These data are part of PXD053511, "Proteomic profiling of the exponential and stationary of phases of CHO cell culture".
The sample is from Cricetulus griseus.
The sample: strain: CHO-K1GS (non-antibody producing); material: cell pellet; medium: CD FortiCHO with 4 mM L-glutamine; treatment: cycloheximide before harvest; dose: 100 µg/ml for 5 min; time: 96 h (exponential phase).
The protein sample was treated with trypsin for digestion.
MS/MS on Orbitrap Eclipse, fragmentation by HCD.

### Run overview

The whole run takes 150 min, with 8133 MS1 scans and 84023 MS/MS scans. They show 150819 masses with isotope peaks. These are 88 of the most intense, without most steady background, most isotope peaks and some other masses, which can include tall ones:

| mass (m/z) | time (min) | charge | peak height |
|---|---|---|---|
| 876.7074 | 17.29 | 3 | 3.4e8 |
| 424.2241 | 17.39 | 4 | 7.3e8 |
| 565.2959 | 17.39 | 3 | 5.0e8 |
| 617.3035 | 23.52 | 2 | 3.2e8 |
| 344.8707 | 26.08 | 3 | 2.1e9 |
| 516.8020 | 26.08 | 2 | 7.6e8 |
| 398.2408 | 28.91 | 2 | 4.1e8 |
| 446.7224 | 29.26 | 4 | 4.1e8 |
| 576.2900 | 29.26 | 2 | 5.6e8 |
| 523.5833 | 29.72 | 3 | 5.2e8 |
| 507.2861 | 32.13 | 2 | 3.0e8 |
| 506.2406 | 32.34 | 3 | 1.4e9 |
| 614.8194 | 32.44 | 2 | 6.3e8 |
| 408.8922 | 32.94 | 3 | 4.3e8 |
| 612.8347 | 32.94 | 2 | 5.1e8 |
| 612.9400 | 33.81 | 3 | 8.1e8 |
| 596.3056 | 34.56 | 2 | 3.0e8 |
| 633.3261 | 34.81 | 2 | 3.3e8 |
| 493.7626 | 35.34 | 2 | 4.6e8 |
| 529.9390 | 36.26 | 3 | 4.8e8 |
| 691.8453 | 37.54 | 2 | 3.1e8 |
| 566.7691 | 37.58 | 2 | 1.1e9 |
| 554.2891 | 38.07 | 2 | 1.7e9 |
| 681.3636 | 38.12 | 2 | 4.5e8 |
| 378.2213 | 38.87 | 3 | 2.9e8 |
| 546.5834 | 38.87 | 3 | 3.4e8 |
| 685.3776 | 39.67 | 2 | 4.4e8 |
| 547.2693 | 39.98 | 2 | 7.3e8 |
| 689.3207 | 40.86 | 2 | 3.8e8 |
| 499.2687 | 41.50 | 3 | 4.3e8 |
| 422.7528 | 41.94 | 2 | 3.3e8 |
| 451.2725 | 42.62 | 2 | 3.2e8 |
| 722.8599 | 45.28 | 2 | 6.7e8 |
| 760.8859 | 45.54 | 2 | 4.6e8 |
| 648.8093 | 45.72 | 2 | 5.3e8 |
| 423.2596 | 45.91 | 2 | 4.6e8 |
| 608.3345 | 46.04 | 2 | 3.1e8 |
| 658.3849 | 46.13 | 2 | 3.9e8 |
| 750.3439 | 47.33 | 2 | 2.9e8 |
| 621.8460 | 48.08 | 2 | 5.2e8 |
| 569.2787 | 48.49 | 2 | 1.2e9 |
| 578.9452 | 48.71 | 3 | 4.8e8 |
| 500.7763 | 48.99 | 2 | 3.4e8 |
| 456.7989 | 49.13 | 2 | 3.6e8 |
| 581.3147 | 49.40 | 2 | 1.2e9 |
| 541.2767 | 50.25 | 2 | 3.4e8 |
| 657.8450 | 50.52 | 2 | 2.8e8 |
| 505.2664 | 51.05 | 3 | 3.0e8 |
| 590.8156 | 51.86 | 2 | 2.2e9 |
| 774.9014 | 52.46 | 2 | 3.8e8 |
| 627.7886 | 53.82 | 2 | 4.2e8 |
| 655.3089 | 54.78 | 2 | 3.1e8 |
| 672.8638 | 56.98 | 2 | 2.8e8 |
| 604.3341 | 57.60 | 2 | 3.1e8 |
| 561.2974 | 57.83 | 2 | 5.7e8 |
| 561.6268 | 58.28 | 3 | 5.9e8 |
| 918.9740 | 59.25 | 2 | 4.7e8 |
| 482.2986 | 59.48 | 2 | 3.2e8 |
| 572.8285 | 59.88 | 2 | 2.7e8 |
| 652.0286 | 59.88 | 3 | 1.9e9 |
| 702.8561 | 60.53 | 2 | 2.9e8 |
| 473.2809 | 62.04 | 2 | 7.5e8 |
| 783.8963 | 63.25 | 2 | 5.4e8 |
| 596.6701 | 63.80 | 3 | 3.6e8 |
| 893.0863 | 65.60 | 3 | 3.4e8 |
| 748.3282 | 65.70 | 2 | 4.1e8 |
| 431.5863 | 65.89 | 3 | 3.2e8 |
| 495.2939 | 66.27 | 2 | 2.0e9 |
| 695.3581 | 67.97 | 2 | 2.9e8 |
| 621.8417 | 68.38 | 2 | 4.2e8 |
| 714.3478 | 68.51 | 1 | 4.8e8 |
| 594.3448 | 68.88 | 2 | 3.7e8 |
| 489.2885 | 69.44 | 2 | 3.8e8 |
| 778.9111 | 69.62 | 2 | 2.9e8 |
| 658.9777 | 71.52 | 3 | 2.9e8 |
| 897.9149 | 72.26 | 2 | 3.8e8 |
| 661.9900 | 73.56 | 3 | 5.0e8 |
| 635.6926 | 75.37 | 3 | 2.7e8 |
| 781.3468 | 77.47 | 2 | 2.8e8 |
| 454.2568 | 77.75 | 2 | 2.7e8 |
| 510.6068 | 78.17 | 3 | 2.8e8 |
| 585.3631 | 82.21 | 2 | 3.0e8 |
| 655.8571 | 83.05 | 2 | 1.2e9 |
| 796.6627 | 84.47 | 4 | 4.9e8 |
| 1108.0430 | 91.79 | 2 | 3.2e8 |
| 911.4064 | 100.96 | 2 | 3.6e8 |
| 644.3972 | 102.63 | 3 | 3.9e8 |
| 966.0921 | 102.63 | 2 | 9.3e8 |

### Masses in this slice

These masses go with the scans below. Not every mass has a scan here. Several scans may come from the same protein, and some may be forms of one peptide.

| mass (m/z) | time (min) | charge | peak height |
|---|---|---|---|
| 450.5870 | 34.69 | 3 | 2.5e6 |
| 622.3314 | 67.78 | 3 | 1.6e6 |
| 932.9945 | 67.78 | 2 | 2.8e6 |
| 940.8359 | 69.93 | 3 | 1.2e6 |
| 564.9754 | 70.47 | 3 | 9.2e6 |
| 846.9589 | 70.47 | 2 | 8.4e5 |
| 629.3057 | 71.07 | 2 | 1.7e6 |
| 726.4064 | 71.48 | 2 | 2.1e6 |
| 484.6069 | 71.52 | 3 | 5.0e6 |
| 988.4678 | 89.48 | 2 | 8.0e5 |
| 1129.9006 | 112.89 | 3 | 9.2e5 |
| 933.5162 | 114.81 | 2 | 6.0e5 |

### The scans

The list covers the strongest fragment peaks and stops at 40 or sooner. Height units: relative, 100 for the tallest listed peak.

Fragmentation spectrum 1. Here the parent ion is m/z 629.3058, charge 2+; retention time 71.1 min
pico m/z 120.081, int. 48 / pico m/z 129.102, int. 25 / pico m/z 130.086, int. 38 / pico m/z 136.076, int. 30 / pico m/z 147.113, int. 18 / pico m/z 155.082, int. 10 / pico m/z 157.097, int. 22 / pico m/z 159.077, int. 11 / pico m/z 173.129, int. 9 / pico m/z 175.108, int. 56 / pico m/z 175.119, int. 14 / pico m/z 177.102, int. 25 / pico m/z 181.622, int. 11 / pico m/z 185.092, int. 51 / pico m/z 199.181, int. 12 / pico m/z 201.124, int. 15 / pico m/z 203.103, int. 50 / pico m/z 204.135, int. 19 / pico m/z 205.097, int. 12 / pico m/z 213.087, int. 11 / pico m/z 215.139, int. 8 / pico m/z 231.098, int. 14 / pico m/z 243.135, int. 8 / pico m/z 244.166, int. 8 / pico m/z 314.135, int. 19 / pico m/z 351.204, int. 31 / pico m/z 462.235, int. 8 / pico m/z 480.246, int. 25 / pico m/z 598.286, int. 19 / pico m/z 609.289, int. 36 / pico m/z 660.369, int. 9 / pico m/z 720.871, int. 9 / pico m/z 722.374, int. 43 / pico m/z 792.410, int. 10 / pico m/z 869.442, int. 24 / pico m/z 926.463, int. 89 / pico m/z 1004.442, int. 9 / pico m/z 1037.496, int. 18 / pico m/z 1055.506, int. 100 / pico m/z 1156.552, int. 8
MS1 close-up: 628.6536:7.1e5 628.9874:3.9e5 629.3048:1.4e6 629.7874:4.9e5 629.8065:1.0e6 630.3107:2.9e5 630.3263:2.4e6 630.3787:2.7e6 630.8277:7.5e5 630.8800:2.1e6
Top hit: TTEGFLEEFGK
Reliability: 0.99
Source protein: aldehyde dehydrogenase (NAD(+)) (H671_4g11405, A0A061IA65)
Marked peaks:
- 147.113: y1
- 204.135: y2
- 351.204: y3
- 480.246: y4
- 609.289: y5
- 722.374: y6
- 869.442: y7
- 926.463: y8
- 1055.506: y9
- 1156.552: y10
- 203.103: b2
- 129.102: y1-18
- 130.086: y1-17
- 462.235: y4-18
- 1037.496: y9-18
- 185.092: b2-18
- 314.135: b3-18
- 175.108: a2
- 177.102: int. GF-28
- 205.097: int. GF
- 213.087: int. TE-18
- 215.139: int. LE-28
- 231.098: int. TE
- 243.135: int. LE
- 120.081: F immonium

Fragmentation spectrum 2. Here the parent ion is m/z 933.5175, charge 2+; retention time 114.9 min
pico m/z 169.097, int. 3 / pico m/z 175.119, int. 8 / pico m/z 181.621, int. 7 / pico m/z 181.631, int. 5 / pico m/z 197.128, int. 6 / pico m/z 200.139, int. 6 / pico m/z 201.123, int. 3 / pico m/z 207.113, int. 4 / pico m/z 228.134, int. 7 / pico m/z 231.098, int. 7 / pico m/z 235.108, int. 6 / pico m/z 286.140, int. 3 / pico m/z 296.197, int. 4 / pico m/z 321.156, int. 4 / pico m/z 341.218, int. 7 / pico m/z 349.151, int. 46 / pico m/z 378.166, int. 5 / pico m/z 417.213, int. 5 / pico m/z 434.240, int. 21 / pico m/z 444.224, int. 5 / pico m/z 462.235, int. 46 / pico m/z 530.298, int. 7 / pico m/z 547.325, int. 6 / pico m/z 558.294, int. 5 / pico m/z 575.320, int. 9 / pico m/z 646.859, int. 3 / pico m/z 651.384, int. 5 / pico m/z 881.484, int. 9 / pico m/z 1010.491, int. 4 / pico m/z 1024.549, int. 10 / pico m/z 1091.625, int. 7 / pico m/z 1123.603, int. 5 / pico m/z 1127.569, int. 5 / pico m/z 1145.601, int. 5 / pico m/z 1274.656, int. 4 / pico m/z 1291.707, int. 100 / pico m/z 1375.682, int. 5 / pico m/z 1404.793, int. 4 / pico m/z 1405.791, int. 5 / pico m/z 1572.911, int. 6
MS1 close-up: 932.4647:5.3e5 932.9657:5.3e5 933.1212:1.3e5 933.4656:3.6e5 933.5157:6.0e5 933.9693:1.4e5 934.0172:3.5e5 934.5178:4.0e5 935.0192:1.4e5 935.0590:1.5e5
Top hit: SFNLIPAVGLNVYSMLK
Reliability: 0.90
Source protein: Large ribosomal subunit protein uL4m (Mrpl4, G3H6D5)
Marked peaks:
- 1024.549: y9
- 1291.707: y12
- 1404.793: y13
- 235.108: b2
- 349.151: b3
- 462.235: b4
- 575.320: b5
- 444.224: b4-18
- 558.294: b5-17
- 881.484: b9-18
- 207.113: a2
- 321.156: a3
- 434.240: a4
- 547.325: a5
- 169.097: int. PA
- 200.139: int. NL-28
- 228.134: int. NL
- 341.218: int. NLI
- 1405.791: y13 isotope

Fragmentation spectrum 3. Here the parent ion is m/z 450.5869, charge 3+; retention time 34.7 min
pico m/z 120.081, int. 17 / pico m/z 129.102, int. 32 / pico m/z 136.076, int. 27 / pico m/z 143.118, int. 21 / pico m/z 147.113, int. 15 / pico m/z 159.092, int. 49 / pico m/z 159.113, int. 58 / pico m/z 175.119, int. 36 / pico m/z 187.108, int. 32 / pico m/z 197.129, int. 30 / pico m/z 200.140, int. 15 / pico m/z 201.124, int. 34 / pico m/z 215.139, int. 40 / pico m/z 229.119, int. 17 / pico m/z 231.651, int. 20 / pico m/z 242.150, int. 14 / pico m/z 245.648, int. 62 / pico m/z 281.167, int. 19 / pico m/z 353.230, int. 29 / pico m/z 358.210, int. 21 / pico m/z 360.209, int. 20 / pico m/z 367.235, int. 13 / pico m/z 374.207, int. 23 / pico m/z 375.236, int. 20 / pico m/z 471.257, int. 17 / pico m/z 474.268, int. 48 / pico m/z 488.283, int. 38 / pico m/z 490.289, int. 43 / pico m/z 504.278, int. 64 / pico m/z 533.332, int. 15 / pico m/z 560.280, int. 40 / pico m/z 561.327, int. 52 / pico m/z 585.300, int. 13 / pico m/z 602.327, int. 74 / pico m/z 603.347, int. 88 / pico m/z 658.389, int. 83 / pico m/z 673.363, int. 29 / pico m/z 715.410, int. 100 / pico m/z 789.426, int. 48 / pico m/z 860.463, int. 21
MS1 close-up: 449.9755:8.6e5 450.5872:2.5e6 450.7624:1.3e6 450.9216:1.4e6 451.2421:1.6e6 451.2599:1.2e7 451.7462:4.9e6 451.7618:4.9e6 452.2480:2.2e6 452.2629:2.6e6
Top hit: RPVHAWVESLR
Reliability: 0.99
Source protein: Large ribosomal subunit protein uL4m (Mrpl4, G3H6D5)
Marked peaks:
- 175.119: y1
- 375.236: y3
- 504.278: y4
- 603.347: y5
- 789.426: y6
- 860.463: y7
- 353.230: b3
- 490.289: b4
- 245.648: b4^2+
- 561.327: b5
- 281.167: b5^2+
- 374.207: b6^2+
- 358.210: y3-17
- 533.332: a5
- 197.129: int. PV
- 201.124: int. SL
- 229.119: int. VE
- 159.092: W immonium

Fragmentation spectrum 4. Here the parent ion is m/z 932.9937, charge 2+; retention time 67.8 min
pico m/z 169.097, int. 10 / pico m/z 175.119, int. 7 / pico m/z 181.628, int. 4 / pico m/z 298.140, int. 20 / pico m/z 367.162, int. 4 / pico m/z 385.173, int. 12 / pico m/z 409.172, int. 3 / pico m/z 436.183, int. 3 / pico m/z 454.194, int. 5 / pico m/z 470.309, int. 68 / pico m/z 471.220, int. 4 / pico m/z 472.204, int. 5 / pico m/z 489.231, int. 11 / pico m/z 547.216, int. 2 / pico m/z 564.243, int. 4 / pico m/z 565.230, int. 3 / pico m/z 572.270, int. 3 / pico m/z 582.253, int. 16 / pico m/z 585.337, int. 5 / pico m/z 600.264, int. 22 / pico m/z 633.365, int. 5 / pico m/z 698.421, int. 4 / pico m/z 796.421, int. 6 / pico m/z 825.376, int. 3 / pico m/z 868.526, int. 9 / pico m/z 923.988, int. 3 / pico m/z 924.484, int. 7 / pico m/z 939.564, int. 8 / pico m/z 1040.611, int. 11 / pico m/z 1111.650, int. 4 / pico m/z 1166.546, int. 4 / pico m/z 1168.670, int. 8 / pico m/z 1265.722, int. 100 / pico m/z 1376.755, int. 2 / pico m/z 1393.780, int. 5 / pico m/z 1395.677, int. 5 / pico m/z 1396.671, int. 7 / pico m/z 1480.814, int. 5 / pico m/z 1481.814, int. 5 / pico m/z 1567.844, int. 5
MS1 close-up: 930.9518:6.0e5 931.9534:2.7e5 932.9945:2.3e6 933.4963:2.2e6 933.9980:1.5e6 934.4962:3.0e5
Top hit: PAESSQPGATAGLLDPVVR
Reliability: 0.99
Source protein: Large ribosomal subunit protein uL4m (Mrpl4, G3H6D5)
Marked peaks:
- 175.119: y1
- 470.309: y4
- 585.337: y5
- 698.421: y6
- 868.526: y8
- 939.564: y9
- 1040.611: y10
- 1111.650: y11
- 1168.670: y12
- 1265.722: y13
- 633.365: y13^2+
- 1393.780: y14
- 1480.814: y15
- 1567.844: y16
- 169.097: b2
- 298.140: b3
- 385.173: b4
- 472.204: b5
- 600.264: b6
- 825.376: b9
- 1395.677: b15
- 1376.755: y14-17
- 367.162: b4-18
- 454.194: b5-18
- 582.253: b6-18
- 572.270: a6
- 923.988: parent-18^2+
- 924.484: parent-17^2+
- 1396.671: b15 isotope
- 1481.814: y15 isotope

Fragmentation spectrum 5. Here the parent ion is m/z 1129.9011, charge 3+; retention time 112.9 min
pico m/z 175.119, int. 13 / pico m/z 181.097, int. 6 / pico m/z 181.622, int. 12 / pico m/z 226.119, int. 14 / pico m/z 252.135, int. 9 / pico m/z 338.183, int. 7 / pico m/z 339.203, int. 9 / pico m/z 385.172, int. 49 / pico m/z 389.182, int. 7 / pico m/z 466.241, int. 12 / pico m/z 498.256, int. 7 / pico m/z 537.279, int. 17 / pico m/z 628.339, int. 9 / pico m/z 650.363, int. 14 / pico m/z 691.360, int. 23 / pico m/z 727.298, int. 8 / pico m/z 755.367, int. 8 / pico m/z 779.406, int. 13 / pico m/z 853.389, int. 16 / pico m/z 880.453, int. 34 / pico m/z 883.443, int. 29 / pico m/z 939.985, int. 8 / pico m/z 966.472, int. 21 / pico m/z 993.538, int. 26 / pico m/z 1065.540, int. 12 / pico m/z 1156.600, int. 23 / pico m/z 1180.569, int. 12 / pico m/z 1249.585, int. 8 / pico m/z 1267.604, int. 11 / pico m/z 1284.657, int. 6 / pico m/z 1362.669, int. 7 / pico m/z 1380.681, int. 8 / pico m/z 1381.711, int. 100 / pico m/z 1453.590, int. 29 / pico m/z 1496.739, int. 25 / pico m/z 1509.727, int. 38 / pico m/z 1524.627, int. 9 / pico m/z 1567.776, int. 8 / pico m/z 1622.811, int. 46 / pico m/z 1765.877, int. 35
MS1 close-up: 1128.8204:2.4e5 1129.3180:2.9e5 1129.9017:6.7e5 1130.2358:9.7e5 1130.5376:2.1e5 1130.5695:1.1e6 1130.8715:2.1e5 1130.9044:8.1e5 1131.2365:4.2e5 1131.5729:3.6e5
Top hit: LMQDDLHIVDSLELPTADPQYLTELAQYR
Reliability: 0.99
Source protein: Large ribosomal subunit protein uL4m (Mrpl4, G3H6D5)
Marked peaks:
- 175.119: y1
- 338.183: y2
- 466.241: y3
- 537.279: y4
- 650.363: y5
- 779.406: y6
- 880.453: y7
- 993.538: y8
- 1156.600: y9
- 1284.657: y10
- 1381.711: y11
- 691.360: y11^2+
- 1496.739: y12
- 1567.776: y13
- 1765.877: y15
- 883.443: y15^2+
- 939.985: y16^2+
- 853.389: b7
- 966.472: b8
- 1065.540: b9
- 1180.569: b10
- 1267.604: b11
- 1380.681: b12
- 1509.727: b13
- 755.367: b13^2+
- 1622.811: b14
- 1249.585: b11-18
- 1362.669: b12-18
- 226.119: int. PQ
- 385.172: int. PTAD
- 389.182: int. PQY

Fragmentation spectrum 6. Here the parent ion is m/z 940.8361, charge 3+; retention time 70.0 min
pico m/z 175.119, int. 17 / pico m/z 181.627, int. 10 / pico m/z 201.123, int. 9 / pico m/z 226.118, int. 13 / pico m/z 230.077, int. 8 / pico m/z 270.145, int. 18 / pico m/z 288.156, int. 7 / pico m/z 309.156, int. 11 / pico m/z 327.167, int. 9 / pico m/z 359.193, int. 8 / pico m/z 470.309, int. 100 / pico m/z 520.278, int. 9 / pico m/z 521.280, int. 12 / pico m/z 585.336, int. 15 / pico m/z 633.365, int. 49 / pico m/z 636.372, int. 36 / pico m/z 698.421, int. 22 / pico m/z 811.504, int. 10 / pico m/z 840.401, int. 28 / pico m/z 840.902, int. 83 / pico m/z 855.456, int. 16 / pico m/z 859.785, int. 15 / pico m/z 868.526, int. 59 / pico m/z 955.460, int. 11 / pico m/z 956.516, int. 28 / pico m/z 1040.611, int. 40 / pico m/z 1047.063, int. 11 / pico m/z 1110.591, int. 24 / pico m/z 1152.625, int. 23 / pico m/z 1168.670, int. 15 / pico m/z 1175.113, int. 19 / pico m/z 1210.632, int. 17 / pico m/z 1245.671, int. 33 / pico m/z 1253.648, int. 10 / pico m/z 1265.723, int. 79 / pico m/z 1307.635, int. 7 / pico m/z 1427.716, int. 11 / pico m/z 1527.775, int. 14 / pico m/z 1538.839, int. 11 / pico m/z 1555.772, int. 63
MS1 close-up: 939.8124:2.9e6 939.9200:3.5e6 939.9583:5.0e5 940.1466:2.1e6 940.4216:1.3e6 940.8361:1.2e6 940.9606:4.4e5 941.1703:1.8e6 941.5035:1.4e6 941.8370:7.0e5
Against scan 4, the neutral mass is about 955.51 Da heavier. Shared peaks include scan 4's y4, y5, y6, y8, y10, y12, y13 and y13^2+. Shifted by that mass: that scan's b3 to 1253.648 (b13 here), b5 to 1427.716 (b15 here), b6 to 1555.772 (b16 here).
Top hit: LSSLAEGAARPAESSQPGATAGLLDPVVR
Reliability: 0.99
Source protein: Large ribosomal subunit protein uL4m (Mrpl4, G3H6D5)
Marked peaks:
- 175.119: y1
- 470.309: y4
- 585.336: y5
- 698.421: y6
- 811.504: y7
- 868.526: y8
- 1040.611: y10
- 1168.670: y12
- 1265.723: y13
- 633.365: y13^2+
- 1110.591: y23^2+
- 1175.113: y24^2+
- 1210.632: y25^2+
- 201.123: b2
- 288.156: b3
- 956.516: b10
- 1253.648: b13
- 1427.716: b15
- 1555.772: b16
- 270.145: b3-18
- 1527.775: a16
- 226.118: int. QP
- 327.167: int. PGAT
- 359.193: int. SSLA

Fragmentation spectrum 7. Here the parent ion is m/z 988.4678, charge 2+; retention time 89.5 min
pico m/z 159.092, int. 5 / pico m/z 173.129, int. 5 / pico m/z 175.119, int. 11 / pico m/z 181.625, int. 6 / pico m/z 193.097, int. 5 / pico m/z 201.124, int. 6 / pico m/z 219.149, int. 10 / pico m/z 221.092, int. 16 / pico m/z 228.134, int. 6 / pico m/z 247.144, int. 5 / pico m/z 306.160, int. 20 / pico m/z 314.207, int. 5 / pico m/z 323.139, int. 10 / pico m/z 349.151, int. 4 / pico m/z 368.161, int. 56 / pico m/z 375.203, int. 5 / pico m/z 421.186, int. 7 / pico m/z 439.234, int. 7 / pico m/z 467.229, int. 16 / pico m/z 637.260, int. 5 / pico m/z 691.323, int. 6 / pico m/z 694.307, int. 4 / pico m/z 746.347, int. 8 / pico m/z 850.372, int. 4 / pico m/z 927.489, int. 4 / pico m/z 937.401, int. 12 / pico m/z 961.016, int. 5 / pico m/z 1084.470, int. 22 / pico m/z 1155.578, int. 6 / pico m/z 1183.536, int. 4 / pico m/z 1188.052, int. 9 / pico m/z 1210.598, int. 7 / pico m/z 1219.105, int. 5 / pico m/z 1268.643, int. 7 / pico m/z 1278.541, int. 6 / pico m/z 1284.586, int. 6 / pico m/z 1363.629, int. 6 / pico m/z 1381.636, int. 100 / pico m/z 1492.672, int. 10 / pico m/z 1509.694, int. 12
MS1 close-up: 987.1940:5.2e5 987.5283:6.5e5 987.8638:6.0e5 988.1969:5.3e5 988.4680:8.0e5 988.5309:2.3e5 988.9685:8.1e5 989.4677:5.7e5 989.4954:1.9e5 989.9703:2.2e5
Top hit: GYFVQPTVFSNVTDDMR
Reliability: 0.99
Source protein: a variant or close relative of aldehyde dehydrogenase (NAD(+)) (H671_4g11405, A0A061IA65)
Marked peaks:
- 175.119: y1
- 306.160: y2
- 421.186: y3
- 637.260: y5
- 850.372: y7
- 937.401: y8
- 1084.470: y9
- 1183.536: y10
- 1284.586: y11
- 1381.636: y12
- 691.323: y12^2+
- 1509.694: y13
- 221.092: b2
- 368.161: b3
- 467.229: b4
- 1363.629: y12-18
- 1492.672: y13-17
- 746.347: y13-18^2+
- 193.097: a2
- 439.234: a4
- 173.129: int. TV-28
- 201.124: int. TV
- 219.149: int. FV-28
- 228.134: int. VQ
- 247.144: int. FV
- 349.151: int. FSN
- 375.203: int. FVQ

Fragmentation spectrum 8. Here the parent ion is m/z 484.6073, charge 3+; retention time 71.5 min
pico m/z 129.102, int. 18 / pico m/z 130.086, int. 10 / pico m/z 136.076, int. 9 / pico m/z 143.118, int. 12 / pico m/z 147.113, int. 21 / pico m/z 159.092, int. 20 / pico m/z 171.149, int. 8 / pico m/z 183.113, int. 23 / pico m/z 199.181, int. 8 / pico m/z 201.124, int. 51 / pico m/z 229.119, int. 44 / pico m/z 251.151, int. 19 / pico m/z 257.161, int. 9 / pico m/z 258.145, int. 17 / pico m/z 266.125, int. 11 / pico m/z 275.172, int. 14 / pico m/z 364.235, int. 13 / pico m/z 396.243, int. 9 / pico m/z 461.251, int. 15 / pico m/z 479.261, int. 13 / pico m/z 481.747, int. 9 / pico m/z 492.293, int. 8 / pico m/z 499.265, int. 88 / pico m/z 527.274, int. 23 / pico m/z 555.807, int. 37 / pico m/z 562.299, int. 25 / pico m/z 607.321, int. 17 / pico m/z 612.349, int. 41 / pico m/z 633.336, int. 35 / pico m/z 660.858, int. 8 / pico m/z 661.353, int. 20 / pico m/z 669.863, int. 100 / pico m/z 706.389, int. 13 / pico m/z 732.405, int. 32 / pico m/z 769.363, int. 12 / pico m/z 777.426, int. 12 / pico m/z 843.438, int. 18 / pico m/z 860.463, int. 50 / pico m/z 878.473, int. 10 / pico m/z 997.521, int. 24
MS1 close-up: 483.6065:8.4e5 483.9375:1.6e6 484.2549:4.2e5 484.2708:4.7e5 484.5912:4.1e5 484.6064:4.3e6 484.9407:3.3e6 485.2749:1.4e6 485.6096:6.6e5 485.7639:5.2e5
Top hit: LDILHQVATWQK
Reliability: 0.99
Source protein: Large ribosomal subunit protein uL4m (Mrpl4, G3H6D5)
Marked peaks:
- 147.113: y1
- 275.172: y2
- 461.251: y3
- 562.299: y4
- 633.336: y5
- 732.405: y6
- 860.463: y7
- 997.521: y8
- 499.265: y8^2+
- 555.807: y9^2+
- 612.349: y10^2+
- 669.863: y11^2+
- 229.119: b2
- 129.102: y1-18
- 130.086: y1-17
- 257.161: y2-18
- 258.145: y2-17
- 843.438: y7-17
- 660.858: y11-18^2+
- 661.353: y11-17^2+
- 201.124: a2
- 251.151: int. LH
- 266.125: int. HQ
- 364.235: int. ILH
- 479.261: int. DILH
- 492.293: int. ILHQ
- 159.092: W immonium

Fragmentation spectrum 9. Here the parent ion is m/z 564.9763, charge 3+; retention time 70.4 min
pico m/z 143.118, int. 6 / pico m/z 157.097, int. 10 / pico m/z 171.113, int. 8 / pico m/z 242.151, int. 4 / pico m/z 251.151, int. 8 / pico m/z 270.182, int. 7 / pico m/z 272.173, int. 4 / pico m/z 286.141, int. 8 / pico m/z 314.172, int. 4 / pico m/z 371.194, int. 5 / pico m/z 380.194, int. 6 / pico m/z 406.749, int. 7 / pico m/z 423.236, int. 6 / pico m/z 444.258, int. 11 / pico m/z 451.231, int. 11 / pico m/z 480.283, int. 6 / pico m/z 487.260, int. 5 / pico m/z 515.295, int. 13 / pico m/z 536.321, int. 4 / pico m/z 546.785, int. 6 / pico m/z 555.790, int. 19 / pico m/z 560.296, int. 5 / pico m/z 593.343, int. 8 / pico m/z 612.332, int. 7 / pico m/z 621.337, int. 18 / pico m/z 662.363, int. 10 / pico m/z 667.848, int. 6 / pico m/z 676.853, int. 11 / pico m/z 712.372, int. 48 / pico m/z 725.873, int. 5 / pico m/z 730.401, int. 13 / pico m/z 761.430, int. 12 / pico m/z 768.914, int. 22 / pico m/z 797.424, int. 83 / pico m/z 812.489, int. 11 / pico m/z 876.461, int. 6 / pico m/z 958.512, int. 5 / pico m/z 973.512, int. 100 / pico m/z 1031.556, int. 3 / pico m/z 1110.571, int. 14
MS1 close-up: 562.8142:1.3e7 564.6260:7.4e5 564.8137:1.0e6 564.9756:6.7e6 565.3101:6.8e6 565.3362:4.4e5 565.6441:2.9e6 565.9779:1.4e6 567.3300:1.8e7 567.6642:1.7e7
Top hit: VGLAELHPDVFATAPR
Reliability: 0.99
Source protein: Large ribosomal subunit protein uL4m (Mrpl4, G3H6D5)
Marked peaks:
- 272.173: y2
- 444.258: y4
- 515.295: y5
- 662.363: y6
- 761.430: y7
- 876.461: y8
- 973.512: y9
- 487.260: y9^2+
- 1110.571: y10
- 555.790: y10^2+
- 612.332: y11^2+
- 676.853: y12^2+
- 712.372: y13^2+
- 768.914: y14^2+
- 797.424: y15^2+
- 157.097: b2
- 270.182: b3
- 1031.556: b10
- 546.785: y10-18^2+
- 667.848: y12-18^2+
- 242.151: int. GLA
- 251.151: int. LH
- 314.172: int. LAE
- 371.194: int. GLAE
- 380.194: int. ELH
- 451.231: int. AELH
Probable second peptide in the scan: VADIGLAAWGR (2+, m/z 564.81): b2 171.113, b3 286.141, y5 560.296, y7 730.401, y9 958.512

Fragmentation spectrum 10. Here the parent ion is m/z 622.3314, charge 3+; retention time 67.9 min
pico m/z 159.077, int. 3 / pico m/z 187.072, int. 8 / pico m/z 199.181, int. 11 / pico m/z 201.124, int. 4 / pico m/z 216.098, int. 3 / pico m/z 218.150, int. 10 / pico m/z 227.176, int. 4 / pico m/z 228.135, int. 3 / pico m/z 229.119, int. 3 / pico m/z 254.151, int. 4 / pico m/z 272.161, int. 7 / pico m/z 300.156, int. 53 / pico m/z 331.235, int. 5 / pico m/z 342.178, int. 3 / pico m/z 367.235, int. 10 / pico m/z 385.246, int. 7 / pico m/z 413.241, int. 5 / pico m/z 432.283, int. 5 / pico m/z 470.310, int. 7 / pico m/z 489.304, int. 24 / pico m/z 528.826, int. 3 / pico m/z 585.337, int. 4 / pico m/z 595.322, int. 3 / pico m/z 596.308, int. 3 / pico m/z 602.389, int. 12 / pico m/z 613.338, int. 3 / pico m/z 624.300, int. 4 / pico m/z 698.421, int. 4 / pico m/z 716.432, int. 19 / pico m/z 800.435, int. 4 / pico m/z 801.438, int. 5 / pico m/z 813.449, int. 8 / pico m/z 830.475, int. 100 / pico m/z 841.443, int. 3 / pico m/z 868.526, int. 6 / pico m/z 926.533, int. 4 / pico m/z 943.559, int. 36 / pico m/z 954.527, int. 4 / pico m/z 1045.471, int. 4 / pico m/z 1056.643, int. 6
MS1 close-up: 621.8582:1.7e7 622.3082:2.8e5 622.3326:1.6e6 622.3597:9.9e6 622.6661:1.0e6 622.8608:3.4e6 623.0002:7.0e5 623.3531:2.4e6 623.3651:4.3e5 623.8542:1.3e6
The same neutral mass as scan 4, at another charge and at about the same time. The peaks in common include that scan's y4, y5, y6 and y8.
Top hit: PAESSQPGATAGLLDPVVR
Reliability: 0.60
Source protein: Large ribosomal subunit protein uL4m (Mrpl4, G3H6D5), if the peptide is right
Marked peaks:
- 470.310: y4
- 585.337: y5
- 698.421: y6
- 868.526: y8

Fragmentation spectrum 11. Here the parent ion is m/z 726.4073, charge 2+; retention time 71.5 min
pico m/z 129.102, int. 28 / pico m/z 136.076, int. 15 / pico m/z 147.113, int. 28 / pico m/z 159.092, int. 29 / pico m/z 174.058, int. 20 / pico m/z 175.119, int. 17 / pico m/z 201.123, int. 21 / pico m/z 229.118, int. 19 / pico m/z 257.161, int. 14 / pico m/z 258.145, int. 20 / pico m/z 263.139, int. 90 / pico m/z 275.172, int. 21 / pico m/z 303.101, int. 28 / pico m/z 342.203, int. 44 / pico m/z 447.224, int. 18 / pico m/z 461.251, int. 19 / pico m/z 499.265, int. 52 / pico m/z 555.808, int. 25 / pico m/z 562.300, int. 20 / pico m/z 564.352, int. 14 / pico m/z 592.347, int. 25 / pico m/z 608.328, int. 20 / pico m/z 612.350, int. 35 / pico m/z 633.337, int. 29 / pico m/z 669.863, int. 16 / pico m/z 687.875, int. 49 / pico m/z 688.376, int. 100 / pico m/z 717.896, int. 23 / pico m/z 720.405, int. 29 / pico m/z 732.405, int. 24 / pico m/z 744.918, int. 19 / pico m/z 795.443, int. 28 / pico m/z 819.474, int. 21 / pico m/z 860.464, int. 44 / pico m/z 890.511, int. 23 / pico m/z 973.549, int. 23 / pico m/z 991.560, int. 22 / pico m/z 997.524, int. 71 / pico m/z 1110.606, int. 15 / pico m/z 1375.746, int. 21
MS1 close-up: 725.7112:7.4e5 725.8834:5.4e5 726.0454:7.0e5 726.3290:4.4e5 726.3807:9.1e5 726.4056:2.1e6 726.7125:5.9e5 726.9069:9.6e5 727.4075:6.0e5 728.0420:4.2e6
The same neutral mass as scan 8, in a different charge state and at about the same time. Recurring here: that scan's y5, y6, y7, y8, y8^2+, y9^2+, y10^2+ and y11^2+.
Top hit: LDILHQVATWQK
Reliability: 0.99
Source protein: Large ribosomal subunit protein uL4m (Mrpl4, G3H6D5)
Marked peaks:
- 147.113: y1
- 275.172: y2
- 461.251: y3
- 562.300: y4
- 633.337: y5
- 732.405: y6
- 860.464: y7
- 997.524: y8
- 499.265: y8^2+
- 1110.606: y9
- 555.808: y9^2+
- 612.350: y10^2+
- 669.863: y11^2+
- 229.118: b2
- 342.203: b3
- 592.347: b5
- 720.405: b6
- 819.474: b7
- 890.511: b8
- 991.560: b9
- 129.102: y1-18
- 257.161: y2-18
- 258.145: y2-17
- 973.549: b9-18
- 201.123: a2
- 564.352: a5
- 717.896: parent-17^2+
- 159.092: W immonium

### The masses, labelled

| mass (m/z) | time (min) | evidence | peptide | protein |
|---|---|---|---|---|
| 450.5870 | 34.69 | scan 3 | RPVHAWVESLR | Mrpl4 |
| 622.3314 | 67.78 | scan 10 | PAESSQPGATAGLLDPVVR (uncertain) | Mrpl4, if the peptide is right |
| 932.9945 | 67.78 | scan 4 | PAESSQPGATAGLLDPVVR | Mrpl4 |
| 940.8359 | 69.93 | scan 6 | LSSLAEGAARPAESSQPGATAGLLDPVVR | Mrpl4 |
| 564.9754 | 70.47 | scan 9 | VGLAELHPDVFATAPR | Mrpl4 |
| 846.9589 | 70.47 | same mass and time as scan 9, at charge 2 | VGLAELHPDVFATAPR | Mrpl4 |
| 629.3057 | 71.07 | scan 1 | TTEGFLEEFGK | aldehyde dehydrogenase (NAD(+)) (A0A061IA65) |
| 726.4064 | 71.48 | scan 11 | LDILHQVATWQK | Mrpl4 |
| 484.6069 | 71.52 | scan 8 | LDILHQVATWQK | Mrpl4 |
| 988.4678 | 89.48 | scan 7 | GYFVQPTVFSNVTDDMR | a variant or close relative of aldehyde dehydrogenase (NAD(+)) (A0A061IA65) |
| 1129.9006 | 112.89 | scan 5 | LMQDDLHIVDSLELPTADPQYLTELAQYR | Mrpl4 |
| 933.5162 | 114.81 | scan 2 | SFNLIPAVGLNVYSMLK | Mrpl4 |

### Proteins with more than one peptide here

- Scans 1 and 7: 2 peptides of aldehyde dehydrogenase (NAD(+)) (H671_4g11405, A0A061IA65) or of its close relatives.
- Scans 2, 3, 4, 5, 6, 8, 9 and 11: 7 peptides of Large ribosomal subunit protein uL4m (Mrpl4, G3H6D5). These scans cover residues 21-49, 60-70, 77-104, 182-210 and 239-255 of its 294 residues. Scan 10 may belong here too.